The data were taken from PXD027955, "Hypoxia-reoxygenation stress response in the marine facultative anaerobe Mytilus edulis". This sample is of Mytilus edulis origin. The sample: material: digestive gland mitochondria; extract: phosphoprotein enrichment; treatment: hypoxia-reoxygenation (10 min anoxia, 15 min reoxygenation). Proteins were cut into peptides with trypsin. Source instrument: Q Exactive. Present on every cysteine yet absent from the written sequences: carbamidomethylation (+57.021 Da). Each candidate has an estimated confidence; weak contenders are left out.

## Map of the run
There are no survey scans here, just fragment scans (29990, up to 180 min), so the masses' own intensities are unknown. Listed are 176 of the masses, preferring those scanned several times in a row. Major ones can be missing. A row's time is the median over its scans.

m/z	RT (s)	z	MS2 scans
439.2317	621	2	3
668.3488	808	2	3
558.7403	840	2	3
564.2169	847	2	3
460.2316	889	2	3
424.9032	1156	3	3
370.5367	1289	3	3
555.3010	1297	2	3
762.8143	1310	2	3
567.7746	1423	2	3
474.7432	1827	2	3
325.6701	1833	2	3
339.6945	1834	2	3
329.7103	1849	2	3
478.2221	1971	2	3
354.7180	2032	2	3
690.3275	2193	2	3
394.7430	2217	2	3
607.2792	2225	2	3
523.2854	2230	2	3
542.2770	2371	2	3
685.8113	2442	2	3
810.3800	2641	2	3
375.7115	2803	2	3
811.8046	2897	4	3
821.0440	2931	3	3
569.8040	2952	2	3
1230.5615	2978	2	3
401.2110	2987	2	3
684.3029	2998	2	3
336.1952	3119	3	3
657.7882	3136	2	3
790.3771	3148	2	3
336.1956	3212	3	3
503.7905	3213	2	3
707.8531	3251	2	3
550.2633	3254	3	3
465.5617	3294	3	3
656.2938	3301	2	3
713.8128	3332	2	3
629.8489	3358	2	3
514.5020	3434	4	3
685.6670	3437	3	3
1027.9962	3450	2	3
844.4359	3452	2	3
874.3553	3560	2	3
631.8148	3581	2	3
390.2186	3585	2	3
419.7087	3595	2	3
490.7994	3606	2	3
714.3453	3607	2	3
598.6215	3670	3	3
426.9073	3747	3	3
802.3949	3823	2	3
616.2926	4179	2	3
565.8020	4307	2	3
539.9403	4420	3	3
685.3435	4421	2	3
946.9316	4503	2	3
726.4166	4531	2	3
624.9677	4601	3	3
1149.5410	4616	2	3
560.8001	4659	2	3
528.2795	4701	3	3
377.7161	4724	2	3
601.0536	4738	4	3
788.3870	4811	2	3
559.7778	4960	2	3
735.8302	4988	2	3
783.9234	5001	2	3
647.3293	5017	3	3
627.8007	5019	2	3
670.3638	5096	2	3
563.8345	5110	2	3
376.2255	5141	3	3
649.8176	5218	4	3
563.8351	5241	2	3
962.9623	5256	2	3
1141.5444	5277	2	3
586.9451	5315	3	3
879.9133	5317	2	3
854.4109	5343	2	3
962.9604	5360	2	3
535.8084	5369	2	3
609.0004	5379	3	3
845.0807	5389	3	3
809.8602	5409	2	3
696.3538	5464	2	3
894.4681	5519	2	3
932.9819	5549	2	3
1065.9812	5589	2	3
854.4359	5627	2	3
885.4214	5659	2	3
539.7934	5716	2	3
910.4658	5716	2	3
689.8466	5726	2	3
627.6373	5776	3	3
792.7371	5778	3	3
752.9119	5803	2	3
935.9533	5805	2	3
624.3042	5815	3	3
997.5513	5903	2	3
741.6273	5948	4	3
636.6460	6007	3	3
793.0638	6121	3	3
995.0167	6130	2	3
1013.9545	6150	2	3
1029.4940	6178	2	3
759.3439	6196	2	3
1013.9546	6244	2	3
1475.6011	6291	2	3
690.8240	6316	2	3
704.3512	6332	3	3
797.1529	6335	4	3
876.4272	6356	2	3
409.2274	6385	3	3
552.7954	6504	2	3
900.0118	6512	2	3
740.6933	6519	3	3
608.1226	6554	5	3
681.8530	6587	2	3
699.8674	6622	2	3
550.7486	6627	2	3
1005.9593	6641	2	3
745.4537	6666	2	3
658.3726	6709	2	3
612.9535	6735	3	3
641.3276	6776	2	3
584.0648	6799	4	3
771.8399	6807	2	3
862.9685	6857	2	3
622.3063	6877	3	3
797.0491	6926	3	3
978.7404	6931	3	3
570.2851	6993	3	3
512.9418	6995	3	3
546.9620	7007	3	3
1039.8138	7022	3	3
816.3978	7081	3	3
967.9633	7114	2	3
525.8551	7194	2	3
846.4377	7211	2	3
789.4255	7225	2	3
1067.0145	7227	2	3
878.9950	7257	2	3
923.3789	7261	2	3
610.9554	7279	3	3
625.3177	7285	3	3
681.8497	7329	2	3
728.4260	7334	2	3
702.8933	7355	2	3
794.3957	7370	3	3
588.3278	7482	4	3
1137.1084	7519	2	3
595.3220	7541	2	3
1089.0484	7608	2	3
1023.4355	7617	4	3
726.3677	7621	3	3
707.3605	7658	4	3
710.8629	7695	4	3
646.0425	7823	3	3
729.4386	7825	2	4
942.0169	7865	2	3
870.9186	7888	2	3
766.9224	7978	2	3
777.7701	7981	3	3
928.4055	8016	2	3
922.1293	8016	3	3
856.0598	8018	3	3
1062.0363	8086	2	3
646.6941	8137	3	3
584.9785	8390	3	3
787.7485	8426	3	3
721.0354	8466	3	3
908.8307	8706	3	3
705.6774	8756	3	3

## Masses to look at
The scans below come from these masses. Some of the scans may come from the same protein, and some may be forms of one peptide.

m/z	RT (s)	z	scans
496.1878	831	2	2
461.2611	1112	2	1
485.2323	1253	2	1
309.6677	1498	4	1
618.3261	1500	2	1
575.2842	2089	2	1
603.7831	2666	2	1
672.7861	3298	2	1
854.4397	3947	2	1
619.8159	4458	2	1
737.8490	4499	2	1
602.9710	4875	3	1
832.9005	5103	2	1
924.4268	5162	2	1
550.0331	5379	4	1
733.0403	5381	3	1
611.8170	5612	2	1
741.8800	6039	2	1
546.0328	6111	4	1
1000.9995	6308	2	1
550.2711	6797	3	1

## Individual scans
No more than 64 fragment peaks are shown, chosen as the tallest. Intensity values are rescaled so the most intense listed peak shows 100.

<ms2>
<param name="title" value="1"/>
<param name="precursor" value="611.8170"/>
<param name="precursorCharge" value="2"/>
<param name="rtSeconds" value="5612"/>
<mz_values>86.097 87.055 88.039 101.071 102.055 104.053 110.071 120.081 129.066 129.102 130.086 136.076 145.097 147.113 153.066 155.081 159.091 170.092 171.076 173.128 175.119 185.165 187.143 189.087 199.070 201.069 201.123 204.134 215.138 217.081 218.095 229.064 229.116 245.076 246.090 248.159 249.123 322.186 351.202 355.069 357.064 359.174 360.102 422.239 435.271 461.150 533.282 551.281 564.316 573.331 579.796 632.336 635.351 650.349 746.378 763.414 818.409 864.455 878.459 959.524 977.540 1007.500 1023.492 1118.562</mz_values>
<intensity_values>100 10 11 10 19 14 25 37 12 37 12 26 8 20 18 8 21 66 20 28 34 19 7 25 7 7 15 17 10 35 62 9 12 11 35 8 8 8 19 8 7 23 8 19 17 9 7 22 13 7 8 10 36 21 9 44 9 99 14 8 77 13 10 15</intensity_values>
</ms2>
Sequences that fit:
1) NMLTQAELFR, very high
From: Aminomethyltransferase (MEDL_8693, A0A8S3QDV7)
Ions assigned: y1 +R (175.119); y2 +F (322.186); y3 +L (435.271); y4 +E (564.316); y5 +A (635.351); y6 +Q (763.414); y7 +T (864.455); y8 +L (977.540); b2 +NM (246.090); b3 +L (359.174); y6-NH3 (746.378); y8-H2O (959.524); b2-NH3 (229.064); a1 (87.055); a2 (218.095); internal-LT-CO (187.143); internal-LT (215.138); imm L/I (86.097); imm Q (101.071); imm E (102.055); imm M (104.053); imm F (120.081)
Further peaks fit a co-eluting peptide: TDEDLVEAFGK (2+), giving y1 (147.113); y2 (204.134); b2 (217.081); y3 (351.202); y4 (422.239); b4 (461.150); y5 (551.281); y6 (650.349); y8 (878.459); y9 (1007.500)

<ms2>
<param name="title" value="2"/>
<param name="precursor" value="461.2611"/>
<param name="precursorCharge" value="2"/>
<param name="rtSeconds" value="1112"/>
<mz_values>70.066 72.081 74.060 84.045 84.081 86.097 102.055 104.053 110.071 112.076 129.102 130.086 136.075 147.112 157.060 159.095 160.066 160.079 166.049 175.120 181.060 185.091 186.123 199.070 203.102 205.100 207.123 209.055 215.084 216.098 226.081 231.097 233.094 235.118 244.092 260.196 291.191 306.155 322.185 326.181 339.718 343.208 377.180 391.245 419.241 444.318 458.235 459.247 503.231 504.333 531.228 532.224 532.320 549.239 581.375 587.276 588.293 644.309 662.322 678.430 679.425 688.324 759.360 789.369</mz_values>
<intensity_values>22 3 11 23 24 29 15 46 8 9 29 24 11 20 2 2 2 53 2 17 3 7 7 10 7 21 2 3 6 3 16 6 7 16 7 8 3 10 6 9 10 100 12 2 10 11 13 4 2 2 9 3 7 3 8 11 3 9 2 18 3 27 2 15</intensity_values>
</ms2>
Sequences that fit:
1) ENPHAIIK, very high
From: LSC2 (MEDL_37674, A0A8S3T1M2)
Ions assigned: y1 +K (147.112); y2 +I (260.196); y4 +AI (444.318); y5 +H (581.375); y5++ (291.191); y6 +P (678.430); y6++ (339.718); b2 +EN (244.092); b5 +PHA (549.239); b6 +I (662.322); y1-H2O (129.102); y1-NH3 (130.086); b2-H2O (226.081); b5-H2O (531.228); b6-H2O (644.309); a1 (102.055); a2 (216.098); internal-PHA (306.155); internal-HAI (322.185); internal-PHAI (419.241); internal-PHAII (532.320); imm P (70.066); imm E-H2O (84.045); imm K-NH3 (84.081); imm L/I (86.097); imm H (110.071)

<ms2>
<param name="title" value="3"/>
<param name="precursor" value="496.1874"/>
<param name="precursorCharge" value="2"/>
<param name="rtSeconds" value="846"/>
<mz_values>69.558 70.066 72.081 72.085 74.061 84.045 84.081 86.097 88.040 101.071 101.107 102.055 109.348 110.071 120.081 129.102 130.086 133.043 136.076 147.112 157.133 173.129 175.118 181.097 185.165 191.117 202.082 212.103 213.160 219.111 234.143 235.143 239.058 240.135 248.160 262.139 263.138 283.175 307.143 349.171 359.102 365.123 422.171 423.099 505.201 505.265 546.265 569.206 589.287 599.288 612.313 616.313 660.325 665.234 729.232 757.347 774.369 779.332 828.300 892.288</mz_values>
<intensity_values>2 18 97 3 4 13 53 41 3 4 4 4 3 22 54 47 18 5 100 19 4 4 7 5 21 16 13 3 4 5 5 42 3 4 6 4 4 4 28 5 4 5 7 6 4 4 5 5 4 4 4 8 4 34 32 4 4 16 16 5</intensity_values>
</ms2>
Sequences that fit:
1) VYCM(ox)DCK, very high
From: LSC2 (MEDL_37674, A0A8S3T1M2)
Ions assigned: y1 +K (147.112); y2 +C (307.143); y3 +D (422.171); y4 +M(ox) (569.206); y5 +C (729.232); y5++ (365.123); y6 +Y (892.288); b2 +VY (263.138); y1-H2O (129.102); y1-NH3 (130.086); y5-CH4SO (665.234); y6-CH4SO (828.300); a2 (235.143); internal-CM(ox)D (423.099); imm V (72.081); imm K-NH3 (84.081); imm D (88.040); imm K (101.107); imm C(cam) (133.043); imm Y (136.076)

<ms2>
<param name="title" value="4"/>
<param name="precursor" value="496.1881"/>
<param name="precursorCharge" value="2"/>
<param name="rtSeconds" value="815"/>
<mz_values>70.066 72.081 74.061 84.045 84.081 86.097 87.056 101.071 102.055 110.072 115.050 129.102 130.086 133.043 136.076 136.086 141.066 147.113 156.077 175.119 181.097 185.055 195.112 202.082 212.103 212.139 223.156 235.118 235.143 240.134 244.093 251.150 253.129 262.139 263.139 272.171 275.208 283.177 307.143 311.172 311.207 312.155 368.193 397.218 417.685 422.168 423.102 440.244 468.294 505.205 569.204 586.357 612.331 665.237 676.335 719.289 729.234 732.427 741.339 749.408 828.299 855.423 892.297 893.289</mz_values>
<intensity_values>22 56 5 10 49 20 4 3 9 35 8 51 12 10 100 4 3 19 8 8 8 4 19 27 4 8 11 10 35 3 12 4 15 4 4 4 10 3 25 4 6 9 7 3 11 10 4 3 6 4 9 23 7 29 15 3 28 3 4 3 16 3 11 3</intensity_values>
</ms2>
The same precursor as scan 3. Shared peaks include that scan's b2, y1, y2, y3, y4, y5 and y6.
Sequences that fit:
1) VYCM(ox)DCK, very high
From: LSC2 (MEDL_37674, A0A8S3T1M2)
Ions assigned: y1 +K (147.113); y2 +C (307.143); y3 +D (422.168); y4 +M(ox) (569.204); y5 +C (729.234); y6 +Y (892.297); b2 +VY (263.139); y1-H2O (129.102); y1-NH3 (130.086); y4-CH4SO (505.205); y5-CH4SO (665.237); y6-CH4SO (828.299); a2 (235.143); internal-CM(ox)D (423.102); imm V (72.081); imm K-NH3 (84.081); imm C(cam) (133.043); imm Y (136.076)

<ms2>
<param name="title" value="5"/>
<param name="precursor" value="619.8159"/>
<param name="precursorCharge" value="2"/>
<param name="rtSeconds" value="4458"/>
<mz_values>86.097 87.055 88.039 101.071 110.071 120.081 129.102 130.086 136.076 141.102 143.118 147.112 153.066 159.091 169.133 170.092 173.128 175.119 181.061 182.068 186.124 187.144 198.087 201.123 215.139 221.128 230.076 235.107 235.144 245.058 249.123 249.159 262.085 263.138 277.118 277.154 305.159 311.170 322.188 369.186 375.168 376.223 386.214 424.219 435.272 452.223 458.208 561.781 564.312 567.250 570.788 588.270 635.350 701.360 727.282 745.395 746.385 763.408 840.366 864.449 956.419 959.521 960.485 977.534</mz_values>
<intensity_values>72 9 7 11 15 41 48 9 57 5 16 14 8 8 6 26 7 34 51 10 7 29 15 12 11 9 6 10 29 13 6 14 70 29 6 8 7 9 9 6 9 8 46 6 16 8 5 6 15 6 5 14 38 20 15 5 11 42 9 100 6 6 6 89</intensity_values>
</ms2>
Compared with scan 1, this peptide measures about 16.00 Da heavier. Recurring here: that scan's y1, y2, y3, y4, y5, y6, y7 and y8. Moved by the same mass: scan 1's b2 to 262.085, b3 to 375.168.
Sequences that fit:
1) NM(ox)LTQAELFR, very high
From: Aminomethyltransferase (MEDL_8693, A0A8S3QDV7)
Ions assigned: y1 +R (175.119); y2 +F (322.188); y3 +L (435.272); y4 +E (564.312); y5 +A (635.350); y6 +Q (763.408); y7 +T (864.449); y8 +L (977.534); b2 +NM(ox) (262.085); b3 +L (375.168); y2-NH3 (305.159); y6-H2O (745.395); y6-NH3 (746.385); y7-NH3++ (424.219); y8-H2O (959.521); b2-CH4SO (198.087); b2-NH3 (245.058); b3-CH4SO (311.170); b4-H2O (458.208); a1 (87.055); internal-LT-CO (187.144); internal-LT (215.139); imm L/I (86.097); imm Q (101.071); imm F (120.081)

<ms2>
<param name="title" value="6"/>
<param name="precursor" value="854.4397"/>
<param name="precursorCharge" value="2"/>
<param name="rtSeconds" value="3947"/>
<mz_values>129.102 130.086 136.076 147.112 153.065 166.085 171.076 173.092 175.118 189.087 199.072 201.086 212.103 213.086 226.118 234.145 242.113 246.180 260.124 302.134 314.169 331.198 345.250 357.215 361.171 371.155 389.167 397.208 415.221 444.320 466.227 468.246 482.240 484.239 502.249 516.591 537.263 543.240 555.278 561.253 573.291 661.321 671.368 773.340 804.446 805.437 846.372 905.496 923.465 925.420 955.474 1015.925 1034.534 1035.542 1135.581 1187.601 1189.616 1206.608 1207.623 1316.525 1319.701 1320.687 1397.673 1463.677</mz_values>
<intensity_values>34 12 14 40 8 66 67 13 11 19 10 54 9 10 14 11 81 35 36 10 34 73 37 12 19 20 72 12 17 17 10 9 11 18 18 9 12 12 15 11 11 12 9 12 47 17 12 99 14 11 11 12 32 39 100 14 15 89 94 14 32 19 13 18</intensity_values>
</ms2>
Sequences that fit:
1) STAELATETGSTDVVVK, very high
From: LSC2 (MEDL_37674, A0A8S3T1M2)
Ions assigned: y1 +K (147.112); y2 +V (246.180); y3 +V (345.250); y4 +V (444.320); y8 (804.446); y9 +T (905.496); y10 +E (1034.534); y11 +T (1135.581); y12 +A (1206.608); y13 +L (1319.701); b2 +ST (189.087); b3 +A (260.124); b4 +E (389.167); b5 +L (502.249); b6 +A (573.291); y1-H2O (129.102); y1-NH3 (130.086); b2-H2O (171.076); b3-H2O (242.113); b4-H2O (371.155); b5-H2O (484.239); b6-H2O (555.278); a4 (361.171); internal-TA (173.092); internal-AE (201.086); internal-TAE (302.134); internal-AEL (314.169); internal-TAEL (415.221); y10 M+1 (1035.542)

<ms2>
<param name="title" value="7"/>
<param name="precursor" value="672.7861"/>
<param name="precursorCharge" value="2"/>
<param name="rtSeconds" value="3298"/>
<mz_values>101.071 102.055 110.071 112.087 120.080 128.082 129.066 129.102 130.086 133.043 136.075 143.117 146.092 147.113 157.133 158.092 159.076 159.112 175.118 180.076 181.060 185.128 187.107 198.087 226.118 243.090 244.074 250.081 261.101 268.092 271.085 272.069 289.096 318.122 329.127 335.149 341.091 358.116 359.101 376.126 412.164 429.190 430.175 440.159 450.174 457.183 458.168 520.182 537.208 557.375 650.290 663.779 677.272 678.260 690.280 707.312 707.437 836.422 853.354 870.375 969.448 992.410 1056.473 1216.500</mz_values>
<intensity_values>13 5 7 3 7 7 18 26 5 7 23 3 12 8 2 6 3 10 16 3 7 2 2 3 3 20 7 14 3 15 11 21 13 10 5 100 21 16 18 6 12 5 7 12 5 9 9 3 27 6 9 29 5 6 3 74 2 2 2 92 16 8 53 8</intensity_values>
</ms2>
Sequences that fit:
1) QCSVYGISDCR, very high
From: Aminomethyltransferase (MEDL_8693, A0A8S3QDV7)
Ions assigned: y1 +R (175.118); y2 +C (335.149); y3 +D (450.174); y4 +S (537.208); y5 +I (650.290); y6 +G (707.312); y7 +Y (870.375); y8 +V (969.448); y9 +S (1056.473); y10 +C (1216.500); b2 +QC (289.096); b3 +S (376.126); y1-NH3 (158.092); y2-NH3 (318.122); y4-NH3 (520.182); y6-NH3 (690.280); y7-NH3 (853.354); b2-H2O (271.085); b2-NH3 (272.069); b3-H2O (358.116); b3-NH3 (359.101); b4-H2O (457.183); b4-NH3 (458.168); b6-H2O (677.272); b9-H2O (992.410); a1 (101.071); a2 (261.101); precursor-H2O++ (663.779); internal-SV-CO (159.112); internal-SV (187.107); imm R-NH3 (112.087); imm C(cam) (133.043); imm Y (136.075)

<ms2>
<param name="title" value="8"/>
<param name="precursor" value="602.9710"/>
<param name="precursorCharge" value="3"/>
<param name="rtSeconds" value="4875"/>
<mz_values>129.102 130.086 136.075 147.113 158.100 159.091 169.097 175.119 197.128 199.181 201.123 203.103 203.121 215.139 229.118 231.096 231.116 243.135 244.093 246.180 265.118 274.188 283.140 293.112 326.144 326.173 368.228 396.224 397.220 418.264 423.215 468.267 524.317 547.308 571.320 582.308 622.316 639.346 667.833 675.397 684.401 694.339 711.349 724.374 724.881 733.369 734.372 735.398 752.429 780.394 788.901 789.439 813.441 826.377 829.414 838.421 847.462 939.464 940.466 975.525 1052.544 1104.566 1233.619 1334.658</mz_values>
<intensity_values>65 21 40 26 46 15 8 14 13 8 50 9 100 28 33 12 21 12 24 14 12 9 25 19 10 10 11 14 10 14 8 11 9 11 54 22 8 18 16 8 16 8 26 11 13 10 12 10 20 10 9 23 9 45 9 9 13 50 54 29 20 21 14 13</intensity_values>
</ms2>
Sequences that fit:
1) MVELTEEWNKETAVK, very high
From: Small ribosomal subunit protein mS26 (MEDL_19207, A0A8S3R9F0)
Ions assigned: y1 +K (147.113); y2 +V (246.180); y4 +TA (418.264); y5 +E (547.308); y6 +K (675.397); y7 +N (789.439); y8 +W (975.525); y9 +E (1104.566); y10 +E (1233.619); y11 +T (1334.658); y11++ (667.833); y12++ +L (724.374); y13++ +E (788.901); y14++ +V (838.421); b2 +MV (231.116); y1-H2O (129.102); y1-NH3 (130.086); y4-NH3++ (201.123); y14-H2O++ (829.414); a2 (203.121); imm W (159.091); y12++ M+1 (724.881)
Further peaks fit a co-eluting peptide: DLKPANILLDENGHVR (3+), giving y1 (175.119); b2 (229.118); y2 (274.188); y4 (468.267); y5 (582.308); b6 (639.346); y6 (711.349); b7 (752.429); y7 (826.377); y8 (939.464); y9 (1052.544)

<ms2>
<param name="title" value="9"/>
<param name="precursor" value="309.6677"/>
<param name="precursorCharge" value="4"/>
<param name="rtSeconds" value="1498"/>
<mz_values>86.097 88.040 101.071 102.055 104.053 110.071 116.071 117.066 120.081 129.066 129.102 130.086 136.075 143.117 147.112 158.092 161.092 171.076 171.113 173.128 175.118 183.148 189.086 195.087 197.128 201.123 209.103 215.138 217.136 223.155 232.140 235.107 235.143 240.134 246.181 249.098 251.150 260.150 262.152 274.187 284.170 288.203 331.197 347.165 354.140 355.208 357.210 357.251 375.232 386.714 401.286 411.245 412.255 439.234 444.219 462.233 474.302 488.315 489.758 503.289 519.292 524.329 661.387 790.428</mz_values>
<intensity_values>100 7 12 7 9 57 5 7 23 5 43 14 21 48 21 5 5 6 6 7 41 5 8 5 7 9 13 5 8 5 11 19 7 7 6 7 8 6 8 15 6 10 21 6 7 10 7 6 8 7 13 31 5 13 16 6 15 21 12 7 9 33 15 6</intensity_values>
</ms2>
Sequences that fit:
1) SGITSEHLHVR, very high
From: Aminomethyltransferase (MEDL_8693, A0A8S3QDV7)
Ions assigned: y1 +R (175.118); y2 +V (274.187); y3 +H (411.245); y4 +L (524.329); y5 +H (661.387); y5++ (331.197); y6 +E (790.428); y7++ +S (439.234); y8++ +T (489.758); y1-NH3 (158.092); y6-H2O++ (386.714); b3-H2O (240.134); a2 (117.066); internal-GI-CO (143.117); internal-TS-CO (161.092); internal-TS-H2O (171.076); internal-GI (171.113); internal-TS (189.086); internal-IT-H2O (197.128); internal-IT (215.138); internal-HL-CO (223.155); internal-HL (251.150); internal-SEH (354.140); imm L/I (86.097); imm E (102.055); imm H (110.071)

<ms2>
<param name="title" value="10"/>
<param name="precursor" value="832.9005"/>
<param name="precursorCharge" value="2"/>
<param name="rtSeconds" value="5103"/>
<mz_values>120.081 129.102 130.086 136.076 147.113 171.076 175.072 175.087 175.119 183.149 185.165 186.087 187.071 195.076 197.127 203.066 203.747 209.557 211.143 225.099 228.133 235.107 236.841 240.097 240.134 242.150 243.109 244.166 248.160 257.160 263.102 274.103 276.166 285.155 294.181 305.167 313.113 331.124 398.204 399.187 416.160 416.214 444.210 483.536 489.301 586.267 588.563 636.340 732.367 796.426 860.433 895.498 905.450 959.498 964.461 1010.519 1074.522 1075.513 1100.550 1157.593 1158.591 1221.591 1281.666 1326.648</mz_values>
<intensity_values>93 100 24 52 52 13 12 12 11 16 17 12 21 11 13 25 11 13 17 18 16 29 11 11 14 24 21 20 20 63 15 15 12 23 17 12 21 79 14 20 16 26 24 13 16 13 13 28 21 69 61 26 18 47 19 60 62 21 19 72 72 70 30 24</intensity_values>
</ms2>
Sequences that fit:
1) SDAGLFDVSHM(ox)LQTK, very high
From: Aminomethyltransferase (MEDL_8693, A0A8S3QDV7)
Ions assigned: y1 +K (147.113); y2 +T (248.160); y4 +LQ (489.301); y5 +M(ox) (636.340); y7 +SH (860.433); y8 +V (959.498); y9 +D (1074.522); y10 +F (1221.591); b2 +SD (203.066); b3 +A (274.103); b4 +G (331.124); b5 +L (444.210); y1-H2O (129.102); y1-NH3 (130.086); y7-CH4SO (796.426); y8-CH4SO (895.498); y9-CH4SO (1010.519); y10-CH4SO (1157.593); b4-H2O (313.113); a2 (175.072); a5 (416.214); internal-AGL (242.150); imm F (120.081); y10-CH4SO M+1 (1158.591)

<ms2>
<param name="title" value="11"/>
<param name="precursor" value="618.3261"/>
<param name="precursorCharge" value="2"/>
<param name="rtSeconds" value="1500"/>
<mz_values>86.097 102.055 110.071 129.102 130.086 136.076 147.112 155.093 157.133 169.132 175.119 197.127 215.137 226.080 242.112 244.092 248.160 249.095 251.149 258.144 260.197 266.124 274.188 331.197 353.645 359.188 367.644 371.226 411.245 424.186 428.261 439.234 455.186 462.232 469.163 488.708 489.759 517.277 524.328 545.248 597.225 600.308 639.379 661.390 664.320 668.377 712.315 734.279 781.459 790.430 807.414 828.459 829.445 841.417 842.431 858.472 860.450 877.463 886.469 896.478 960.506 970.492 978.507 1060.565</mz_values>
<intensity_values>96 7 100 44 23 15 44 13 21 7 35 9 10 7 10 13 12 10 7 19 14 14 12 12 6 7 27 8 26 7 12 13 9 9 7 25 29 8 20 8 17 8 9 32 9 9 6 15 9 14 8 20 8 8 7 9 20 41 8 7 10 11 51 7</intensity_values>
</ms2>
Same neutral mass as scan 9, at another charge and at about the same time. Recurring here: that scan's y2, y3, y4, y5, y5++, y6, y7++ and y8++.
Sequences that fit:
1) SGITSEHLHVR, very high
From: Aminomethyltransferase (MEDL_8693, A0A8S3QDV7)
Ions assigned: y1 +R (175.119); y2 +V (274.188); y3 +H (411.245); y4 +L (524.328); y5 +H (661.390); y5++ (331.197); y6 +E (790.430); y7 +S (877.463); y7++ (439.234); y8 +T (978.507); y8++ (489.759); b3 +SGI (258.144); b4 +T (359.188); y8-H2O (960.506); internal-IT-H2O (197.127); internal-IT (215.137); internal-HL (251.149); internal-TSEH (455.186); imm L/I (86.097); imm E (102.055); imm H (110.071)

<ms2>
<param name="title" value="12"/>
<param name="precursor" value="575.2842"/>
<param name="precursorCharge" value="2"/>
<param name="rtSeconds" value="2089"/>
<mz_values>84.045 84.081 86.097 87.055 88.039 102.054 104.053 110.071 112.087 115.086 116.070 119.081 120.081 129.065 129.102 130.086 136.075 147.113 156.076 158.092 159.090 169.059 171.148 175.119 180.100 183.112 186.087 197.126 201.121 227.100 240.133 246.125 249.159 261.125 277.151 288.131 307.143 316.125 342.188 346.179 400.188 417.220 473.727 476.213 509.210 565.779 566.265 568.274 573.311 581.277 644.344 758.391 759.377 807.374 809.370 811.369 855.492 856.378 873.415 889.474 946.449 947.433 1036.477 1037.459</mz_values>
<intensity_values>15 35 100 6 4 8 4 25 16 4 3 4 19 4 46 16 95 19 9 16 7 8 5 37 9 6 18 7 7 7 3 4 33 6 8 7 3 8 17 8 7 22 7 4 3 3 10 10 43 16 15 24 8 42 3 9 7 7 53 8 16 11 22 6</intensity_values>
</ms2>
Sequences that fit:
1) IYDNAGVAGNR, very high
From: RING-type E3 ubiquitin transferase (MEDL_42439, A0A8S3TKX2)
Ions assigned: y1 +R (175.119); y3 +GN (346.179); y4 +A (417.220); y6 +GV (573.311); y7 +A (644.344); y8 +N (758.391); y9 +D (873.415); y10 +Y (1036.477); b2 +IY (277.151); y1-NH3 (158.092); y4-NH3 (400.188); y9-NH3 (856.378); a2 (249.159); internal-AG (129.065); internal-NA (186.087); imm L/I (86.097); imm N (87.055); imm D (88.039); imm R-NH3 (112.087); imm Y (136.075)

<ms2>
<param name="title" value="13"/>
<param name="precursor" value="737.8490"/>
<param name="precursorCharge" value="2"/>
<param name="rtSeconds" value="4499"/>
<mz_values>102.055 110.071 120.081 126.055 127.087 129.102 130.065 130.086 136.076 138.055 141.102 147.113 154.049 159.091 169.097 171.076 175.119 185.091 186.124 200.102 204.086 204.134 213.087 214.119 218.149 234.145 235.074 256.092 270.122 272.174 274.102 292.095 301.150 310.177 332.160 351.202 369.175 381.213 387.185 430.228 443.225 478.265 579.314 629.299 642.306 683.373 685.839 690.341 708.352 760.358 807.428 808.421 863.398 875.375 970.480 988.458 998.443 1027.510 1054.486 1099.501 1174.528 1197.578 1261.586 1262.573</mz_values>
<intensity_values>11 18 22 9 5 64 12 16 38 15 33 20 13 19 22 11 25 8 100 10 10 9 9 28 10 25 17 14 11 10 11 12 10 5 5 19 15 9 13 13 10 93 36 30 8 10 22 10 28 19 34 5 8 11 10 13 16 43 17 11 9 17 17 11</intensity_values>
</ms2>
Sequences that fit:
1) NVSM(ox)GYVETPFSK, very high
From: Aminomethyltransferase (MEDL_8693, A0A8S3QDV7)
Ions assigned: y1 +K (147.113); y2 +S (234.145); y3 +F (381.213); y4 +P (478.265); y5 +T (579.314); y6 +E (708.352); y7 +V (807.428); y8 +Y (970.480); y9 +G (1027.510); y11 +SM(ox) (1261.586); b2 +NV (214.119); b3 +S (301.150); y1-H2O (129.102); y1-NH3 (130.086); y6-H2O (690.341); y11-CH4SO (1197.578); a2 (186.124); internal-SM(ox) (235.074); internal-SM(ox)G (292.095); internal-PFS (332.160); imm E (102.055); imm F (120.081); imm Y (136.076)

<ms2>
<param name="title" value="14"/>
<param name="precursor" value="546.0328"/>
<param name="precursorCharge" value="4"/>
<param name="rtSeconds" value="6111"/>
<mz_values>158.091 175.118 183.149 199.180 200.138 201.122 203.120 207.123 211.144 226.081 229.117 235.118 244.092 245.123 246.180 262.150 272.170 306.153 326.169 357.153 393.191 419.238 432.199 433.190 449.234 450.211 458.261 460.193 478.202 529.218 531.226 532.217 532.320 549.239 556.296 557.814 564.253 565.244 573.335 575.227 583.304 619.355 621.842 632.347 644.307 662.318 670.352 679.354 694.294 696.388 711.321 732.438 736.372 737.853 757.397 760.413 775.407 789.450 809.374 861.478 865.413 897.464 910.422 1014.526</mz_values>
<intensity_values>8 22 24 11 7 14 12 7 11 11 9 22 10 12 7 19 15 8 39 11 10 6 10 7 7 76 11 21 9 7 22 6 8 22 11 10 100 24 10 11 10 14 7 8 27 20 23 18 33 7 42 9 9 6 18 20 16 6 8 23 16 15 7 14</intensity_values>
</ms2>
Relative to scan 2, this peptide measures about 1259.59 Da heavier. Recurring here: that scan's b2, b5 and b6.
Sequences that fit:
1) ENPHAIIKEPIDIFNGMSR, very high
From: LSC2 (MEDL_37674, A0A8S3T1M2)
Ions assigned: y1 +R (175.118); y2 +S (262.150); y3 +M (393.191); y4 +G (450.211); y5 +N (564.253); y6 +F (711.321); b2 +EN (244.092); b4 +PH (478.202); b5 +A (549.239); b6 +I (662.318); b7 +I (775.407); b11++ (621.842); b12++ +D (679.354); y1-NH3 (158.091); y2-NH3 (245.123); y4-H2O (432.199); y6-NH3 (694.294); b2-H2O (226.081); b4-H2O (460.193); b5-H2O (531.226); b5-NH3 (532.217); b6-H2O (644.307); b7-H2O (757.397); b9-H2O (1014.526); b10-H2O++ (556.296); b12-H2O++ (670.352); internal-PI-CO (183.149); internal-ID-CO (201.122); internal-PH-CO (207.123); internal-PI (211.144); internal-ID (229.117); internal-PH (235.118); internal-PHA (306.153); internal-PID (326.169); internal-PHAI (419.238); internal-PHAII (532.320)

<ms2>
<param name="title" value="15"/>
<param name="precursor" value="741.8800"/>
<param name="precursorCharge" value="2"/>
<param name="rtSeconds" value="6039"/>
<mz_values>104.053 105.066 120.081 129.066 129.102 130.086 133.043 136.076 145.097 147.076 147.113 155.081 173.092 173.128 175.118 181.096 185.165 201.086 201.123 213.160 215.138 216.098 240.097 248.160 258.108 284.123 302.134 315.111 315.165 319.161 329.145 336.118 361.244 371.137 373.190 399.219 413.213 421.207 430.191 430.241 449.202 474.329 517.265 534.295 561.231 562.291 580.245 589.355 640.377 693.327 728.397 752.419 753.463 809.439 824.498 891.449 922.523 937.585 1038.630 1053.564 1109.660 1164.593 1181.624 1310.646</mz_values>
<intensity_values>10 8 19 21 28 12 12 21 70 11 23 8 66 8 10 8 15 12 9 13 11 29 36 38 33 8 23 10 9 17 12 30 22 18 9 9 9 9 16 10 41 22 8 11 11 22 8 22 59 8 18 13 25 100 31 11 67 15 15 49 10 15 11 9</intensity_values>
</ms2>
Sequences that fit:
1) TAEQMLGYDLITK, very high
From: LSC2 (MEDL_37674, A0A8S3T1M2)
Ions assigned: y1 +K (147.113); y2 +T (248.160); y3 +I (361.244); y4 +L (474.329); y5 +D (589.355); y6 +Y (752.419); y7 +G (809.439); y8 +L (922.523); y9 +M (1053.564); y10 +Q (1181.624); b2 +TA (173.092); b3 +E (302.134); b4 +Q (430.191); b5 +M (561.231); y1-H2O (129.102); y1-NH3 (130.086); y10-NH3 (1164.593); b2-H2O (155.081); b3-H2O (284.123); a2 (145.097); internal-AE (201.086); internal-IT (215.138); internal-EQ-H2O (240.097); internal-EQ (258.108); internal-AEQ (329.145); internal-GYD (336.118); internal-QML (373.190); internal-LGYD (449.202); imm M (104.053); imm Y (136.076)

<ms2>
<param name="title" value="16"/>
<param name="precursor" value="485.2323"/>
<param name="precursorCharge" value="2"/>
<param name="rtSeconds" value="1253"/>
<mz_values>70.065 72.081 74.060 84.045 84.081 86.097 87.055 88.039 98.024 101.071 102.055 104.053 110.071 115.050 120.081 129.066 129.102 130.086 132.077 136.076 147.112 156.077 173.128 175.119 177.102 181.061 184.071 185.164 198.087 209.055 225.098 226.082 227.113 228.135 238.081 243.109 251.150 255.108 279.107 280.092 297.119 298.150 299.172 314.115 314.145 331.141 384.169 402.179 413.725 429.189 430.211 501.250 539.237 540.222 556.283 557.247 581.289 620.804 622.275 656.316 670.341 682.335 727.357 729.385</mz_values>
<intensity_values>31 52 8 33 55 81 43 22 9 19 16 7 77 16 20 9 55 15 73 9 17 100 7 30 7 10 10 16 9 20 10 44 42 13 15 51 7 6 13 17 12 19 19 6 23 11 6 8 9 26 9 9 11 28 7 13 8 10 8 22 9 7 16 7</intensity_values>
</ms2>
Sequences that fit:
1) NQAVQMAAH, very high
From: LSC2 (MEDL_37674, A0A8S3T1M2)
Ions assigned: y1 +H (156.077); y2 +A (227.113); y3 +A (298.150); y4 +M (429.189); y5 +Q (557.247); y6 +V (656.316); y7 +A (727.357); b2 +NQ (243.109); b3 +A (314.145); y5-NH3 (540.222); b2-H2O (225.098); b2-NH3 (226.082); b3-NH3 (297.119); a1 (87.055); internal-VQ (228.135); internal-QAV (299.172); internal-QMA (331.141); internal-QMAA (402.179); internal-AVQM (430.211); imm V (72.081); imm Q-NH3 (84.045); imm Q (101.071); imm M (104.053); imm H (110.071)

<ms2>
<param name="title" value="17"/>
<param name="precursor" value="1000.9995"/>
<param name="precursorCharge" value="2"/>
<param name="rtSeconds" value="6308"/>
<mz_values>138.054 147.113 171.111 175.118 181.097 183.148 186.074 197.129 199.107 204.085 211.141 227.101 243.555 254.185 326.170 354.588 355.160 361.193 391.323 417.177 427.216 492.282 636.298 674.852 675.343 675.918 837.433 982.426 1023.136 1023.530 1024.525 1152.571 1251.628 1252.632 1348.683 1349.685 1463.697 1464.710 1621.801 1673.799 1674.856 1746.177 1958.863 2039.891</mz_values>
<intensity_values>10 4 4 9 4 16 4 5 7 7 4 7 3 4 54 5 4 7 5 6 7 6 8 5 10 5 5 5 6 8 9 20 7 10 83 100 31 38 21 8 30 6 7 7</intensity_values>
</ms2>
Sequences that fit:
1) EPTPIDPVEYEELKWR, very high
From: Small ribosomal subunit protein mS26 (MEDL_19207, A0A8S3R9F0)
Ions assigned: y1 +R (175.118); y2 +W (361.193); y7 (1023.530); y8 +E (1152.571); y9 +V (1251.628); y10 +P (1348.683); y10++ (674.852); y11 +D (1463.697); y13++ +PI (837.433); b2 +EP (227.101); a2 (199.107); internal-PID (326.170); internal-TPID (427.216); y7 M+1 (1024.525); y9 M+1 (1252.632); y10 M+1 (1349.685); y11 M+1 (1464.710)

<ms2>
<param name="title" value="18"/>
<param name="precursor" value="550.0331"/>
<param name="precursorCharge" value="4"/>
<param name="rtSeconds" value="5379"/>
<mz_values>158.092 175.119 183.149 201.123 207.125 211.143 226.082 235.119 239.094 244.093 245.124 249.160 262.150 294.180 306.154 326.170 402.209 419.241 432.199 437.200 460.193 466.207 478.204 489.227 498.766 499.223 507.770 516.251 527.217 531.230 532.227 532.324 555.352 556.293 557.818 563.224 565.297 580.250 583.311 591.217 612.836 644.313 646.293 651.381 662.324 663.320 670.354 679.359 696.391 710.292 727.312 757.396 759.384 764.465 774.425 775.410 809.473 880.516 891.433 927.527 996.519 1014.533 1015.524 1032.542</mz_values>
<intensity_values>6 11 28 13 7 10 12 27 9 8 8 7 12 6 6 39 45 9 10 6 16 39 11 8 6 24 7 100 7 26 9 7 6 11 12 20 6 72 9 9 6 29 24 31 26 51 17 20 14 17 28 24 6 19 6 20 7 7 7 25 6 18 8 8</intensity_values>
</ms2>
Against scan 14, the neutral mass is about 16.00 Da heavier. The peaks in common include that scan's b2, b4, b6, b7, b12++, y1 and y2. Shifted by that mass: that scan's y4 to 466.207, y5 to 580.250, y6 to 727.312.
Sequences that fit:
1) ENPHAIIKEPIDIFNGM(ox)SR, very high
From: LSC2 (MEDL_37674, A0A8S3T1M2)
Ions assigned: y1 +R (175.119); y2 +S (262.150); y4 +GM(ox) (466.207); y5 +N (580.250); y6 +F (727.312); b2 +EN (244.093); b4 +PH (478.204); b6 +AI (662.324); b7 +I (775.410); b9 +KE (1032.542); b10++ +P (565.297); b12++ +ID (679.359); y1-NH3 (158.092); y2-NH3 (245.124); y4-CH4SO (402.209); y5-CH4SO (516.251); y5-NH3 (563.224); y6-CH4SO (663.320); y6-NH3 (710.292); y8-CH4SO (891.433); y13-H2O++ (759.384); b2-H2O (226.082); b4-H2O (460.193); b5-H2O (531.230); b6-H2O (644.313); b7-H2O (757.396); b9-H2O (1014.533); b9-NH3 (1015.524); b9-H2O++ (507.770); b10-H2O++ (556.293); b11-H2O++ (612.836); b12-H2O++ (670.354); internal-PI-CO (183.149); internal-PH-CO (207.125); internal-PI (211.143); internal-PH (235.119); internal-PHA (306.154); internal-PID (326.170); internal-PHAI (419.241); internal-PHAII (532.324)

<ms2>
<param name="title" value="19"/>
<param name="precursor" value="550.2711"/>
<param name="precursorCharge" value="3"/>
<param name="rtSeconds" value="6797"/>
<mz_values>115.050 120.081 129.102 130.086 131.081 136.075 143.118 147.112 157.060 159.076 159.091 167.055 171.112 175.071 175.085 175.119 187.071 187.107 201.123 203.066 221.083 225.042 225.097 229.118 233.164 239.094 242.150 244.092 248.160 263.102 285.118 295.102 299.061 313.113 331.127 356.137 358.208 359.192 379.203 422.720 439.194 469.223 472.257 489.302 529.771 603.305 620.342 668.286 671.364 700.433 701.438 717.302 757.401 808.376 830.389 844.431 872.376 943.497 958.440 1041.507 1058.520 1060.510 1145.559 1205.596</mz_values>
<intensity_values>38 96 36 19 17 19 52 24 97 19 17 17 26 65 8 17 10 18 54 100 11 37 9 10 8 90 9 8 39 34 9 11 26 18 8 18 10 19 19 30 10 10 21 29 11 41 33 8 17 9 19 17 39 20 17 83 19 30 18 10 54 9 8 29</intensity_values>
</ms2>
Relative to scan 10, the neutral mass is about 15.99 Da lighter. The peaks in common include that scan's b2, b4, y1, y2 and y4. Moved by the same mass: scan 10's y5 to 620.342, y7 to 844.431, y8 to 943.497, y9 to 1058.520, y10 to 1205.596.
Sequences that fit:
1) SDAGLFDVSHMLQTK, very high
From: Aminomethyltransferase (MEDL_8693, A0A8S3QDV7)
Ions assigned: y1 +K (147.112); y2 +T (248.160); y4 +LQ (489.302); y5 +M (620.342); y6 +H (757.401); y6++ (379.203); y7 +S (844.431); y7++ (422.720); y8 +V (943.497); y8++ (472.257); y9 +D (1058.520); y9++ (529.771); y10 +F (1205.596); y10++ (603.305); b2 +SD (203.066); b4 +AG (331.127); y1-H2O (129.102); y1-NH3 (130.086); y3-H2O (358.208); y3-NH3 (359.192); y9-NH3 (1041.507); b4-H2O (313.113); a2 (175.071); internal-GL-CO (143.118); internal-DA-CO (159.076); internal-GL (171.112); internal-DA (187.071); internal-VS (187.107); internal-SH (225.097); internal-LQ (242.150); internal-DAG (244.092); internal-FD (263.102); internal-SHM (356.137); internal-DVSH (439.194); internal-SHML (469.223); imm F (120.081)

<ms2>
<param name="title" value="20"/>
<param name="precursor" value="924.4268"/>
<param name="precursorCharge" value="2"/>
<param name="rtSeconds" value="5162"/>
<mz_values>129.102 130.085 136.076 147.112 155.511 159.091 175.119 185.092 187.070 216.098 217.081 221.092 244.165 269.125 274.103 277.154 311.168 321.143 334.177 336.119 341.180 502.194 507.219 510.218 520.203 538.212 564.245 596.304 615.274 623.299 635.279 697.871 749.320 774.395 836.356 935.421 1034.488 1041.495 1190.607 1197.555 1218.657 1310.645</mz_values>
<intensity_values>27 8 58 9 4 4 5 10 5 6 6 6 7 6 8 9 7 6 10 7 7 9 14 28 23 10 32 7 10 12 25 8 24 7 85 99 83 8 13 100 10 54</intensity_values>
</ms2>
Sequences that fit:
1) TTDGYLYVVSNAGCAEK, very high
From: Aminomethyltransferase (MEDL_8693, A0A8S3QDV7)
Ions assigned: y1 +K (147.112); y4 +CAE (507.219); y5 +G (564.245); y6 +A (635.279); y7 +N (749.320); y8 +S (836.356); y9 +V (935.421); y10 +V (1034.488); y11 +Y (1197.555); y12 +L (1310.645); b5 (538.212); y1-H2O (129.102); y1-NH3 (130.085); b2-H2O (185.092); b5-H2O (520.203); a5 (510.218); internal-TD (217.081); internal-GY (221.092); internal-TDG (274.103); internal-YL (277.154); internal-GYL (334.177); internal-DGY (336.119); imm Y (136.076)

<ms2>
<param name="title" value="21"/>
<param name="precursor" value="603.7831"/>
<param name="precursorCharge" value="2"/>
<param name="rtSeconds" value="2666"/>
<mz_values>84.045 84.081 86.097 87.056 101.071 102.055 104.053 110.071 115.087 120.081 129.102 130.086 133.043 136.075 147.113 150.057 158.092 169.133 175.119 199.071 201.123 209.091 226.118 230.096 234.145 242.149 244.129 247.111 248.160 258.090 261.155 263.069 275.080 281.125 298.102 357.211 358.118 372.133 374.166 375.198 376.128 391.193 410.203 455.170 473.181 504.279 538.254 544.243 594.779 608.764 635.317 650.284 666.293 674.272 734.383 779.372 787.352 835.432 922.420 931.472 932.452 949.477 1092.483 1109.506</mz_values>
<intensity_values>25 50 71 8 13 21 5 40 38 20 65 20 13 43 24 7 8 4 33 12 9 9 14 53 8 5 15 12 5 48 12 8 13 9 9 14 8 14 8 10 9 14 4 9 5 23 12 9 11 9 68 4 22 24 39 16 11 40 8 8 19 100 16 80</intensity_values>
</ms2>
Sequences that fit:
1) PCNTVMLSER, very high
From: LSC2 (MEDL_37674, A0A8S3T1M2)
Ions assigned: y1 +R (175.119); y3 +SE (391.193); y4 +L (504.279); y5 +M (635.317); y6 +V (734.383); y7 +T (835.432); y8 +N (949.477); y9 +C (1109.506); b2 +PC (258.090); b3 +N (372.133); b4 +T (473.181); y1-NH3 (158.092); y3-NH3 (374.166); y8-H2O (931.472); y8-NH3 (932.452); y9-NH3 (1092.483); b4-H2O (455.170); a2 (230.096); precursor-H2O++ (594.779); internal-TV (201.123); internal-CN (275.080); internal-CNT-H2O (358.118); internal-CNT (376.128); imm E-H2O (84.045); imm L/I (86.097); imm N (87.056); imm E (102.055); imm M (104.053); imm C(cam) (133.043)

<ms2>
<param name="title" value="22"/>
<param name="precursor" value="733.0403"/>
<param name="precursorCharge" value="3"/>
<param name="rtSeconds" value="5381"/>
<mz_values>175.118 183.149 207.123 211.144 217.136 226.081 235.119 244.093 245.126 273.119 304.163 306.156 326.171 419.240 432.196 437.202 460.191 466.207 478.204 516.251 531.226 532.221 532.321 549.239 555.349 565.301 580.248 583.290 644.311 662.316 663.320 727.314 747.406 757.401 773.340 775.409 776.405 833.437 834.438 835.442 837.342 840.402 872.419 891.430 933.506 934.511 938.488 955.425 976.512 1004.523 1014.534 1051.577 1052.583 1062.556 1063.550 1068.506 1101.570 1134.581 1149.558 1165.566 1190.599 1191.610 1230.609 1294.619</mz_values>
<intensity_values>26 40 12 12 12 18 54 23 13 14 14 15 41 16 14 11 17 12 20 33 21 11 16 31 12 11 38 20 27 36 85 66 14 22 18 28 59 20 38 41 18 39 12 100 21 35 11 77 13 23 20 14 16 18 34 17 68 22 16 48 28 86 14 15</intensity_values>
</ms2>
The same neutral mass as scan 18, in a different charge state and at about the same time. Shared peaks include scan 18's b4, b6, b7, b10++, y1, y4, y5 and y6.
Sequences that fit:
1) ENPHAIIKEPIDIFNGM(ox)SR, very high
From: LSC2 (MEDL_37674, A0A8S3T1M2)
Ions assigned: y1 +R (175.118); y4 +GM(ox)S (466.207); y5 +N (580.248); y6 +F (727.314); y7 +I (840.402); y8 +D (955.425); y9 +I (1068.506); y10 +P (1165.566); y10++ (583.290); y11 +E (1294.619); b2 +EN (244.093); b4 +PH (478.204); b5 +A (549.239); b6 +I (662.316); b7 +I (775.409); b10++ +KEP (565.301); y2-NH3 (245.126); y5-CH4SO (516.251); y6-CH4SO (663.320); y7-CH4SO (776.405); y8-CH4SO (891.430); y10-CH4SO (1101.570); y11-CH4SO (1230.609); b2-H2O (226.081); b4-H2O (460.191); b5-H2O (531.226); b5-NH3 (532.221); b6-H2O (644.311); b7-H2O (757.401); b9-H2O (1014.534); internal-PHA (306.156); internal-PID (326.171); internal-PHAI (419.240); internal-PHAII (532.321)

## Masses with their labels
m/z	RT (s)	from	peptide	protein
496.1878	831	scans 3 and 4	VYCM(ox)DCK	LSC2 (A0A8S3T1M2)
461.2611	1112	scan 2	ENPHAIIK	LSC2 (A0A8S3T1M2)
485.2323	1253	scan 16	NQAVQMAAH	LSC2 (A0A8S3T1M2)
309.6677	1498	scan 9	SGITSEHLHVR	Aminomethyltransferase (A0A8S3QDV7)
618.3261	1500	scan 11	SGITSEHLHVR	Aminomethyltransferase (A0A8S3QDV7)
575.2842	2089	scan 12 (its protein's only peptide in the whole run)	IYDNAGVAGNR	RING-type E3 ubiquitin transferase (A0A8S3TKX2) (rests on one peptide)
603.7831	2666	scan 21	PCNTVMLSER	LSC2 (A0A8S3T1M2)
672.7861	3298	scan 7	QCSVYGISDCR	Aminomethyltransferase (A0A8S3QDV7)
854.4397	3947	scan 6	STAELATETGSTDVVVK	LSC2 (A0A8S3T1M2)
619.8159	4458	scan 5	NM(ox)LTQAELFR	Aminomethyltransferase (A0A8S3QDV7)
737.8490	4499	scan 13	NVSM(ox)GYVETPFSK	Aminomethyltransferase (A0A8S3QDV7)
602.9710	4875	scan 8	MVELTEEWNKETAVK	Small ribosomal subunit protein mS26 (A0A8S3R9F0)
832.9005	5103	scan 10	SDAGLFDVSHM(ox)LQTK	Aminomethyltransferase (A0A8S3QDV7)
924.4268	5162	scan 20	TTDGYLYVVSNAGCAEK	Aminomethyltransferase (A0A8S3QDV7)
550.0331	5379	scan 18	ENPHAIIKEPIDIFNGM(ox)SR	LSC2 (A0A8S3T1M2)
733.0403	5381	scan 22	ENPHAIIKEPIDIFNGM(ox)SR	LSC2 (A0A8S3T1M2)
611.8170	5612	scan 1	NMLTQAELFR	Aminomethyltransferase (A0A8S3QDV7)
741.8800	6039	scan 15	TAEQMLGYDLITK	LSC2 (A0A8S3T1M2)
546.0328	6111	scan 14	ENPHAIIKEPIDIFNGMSR	LSC2 (A0A8S3T1M2)
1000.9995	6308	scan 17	EPTPIDPVEYEELKWR	Small ribosomal subunit protein mS26 (A0A8S3R9F0)
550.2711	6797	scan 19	SDAGLFDVSHMLQTK	Aminomethyltransferase (A0A8S3QDV7)

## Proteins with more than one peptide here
- Scans 1, 5, 7, 9, 10, 11, 13, 19 and 20: 6 peptides of Aminomethyltransferase (MEDL_8693, A0A8S3QDV7). These scans cover residues 61-86, 133-149, 153-162, 207-217 and 360-372 of its 403 residues.
- Scans 2, 3, 4, 6, 14, 15, 16, 18, 21 and 22: 7 peptides of LSC2 (MEDL_37674, A0A8S3T1M2). These scans cover residues 72-88, 121-133, 140-149, 187-214 and 263-269 of its 422 residues.
- Scans 8 and 17: 2 peptides of Small ribosomal subunit protein mS26 (MEDL_19207, A0A8S3R9F0). These scans cover residues 50-65 and 105-119 of its 167 residues.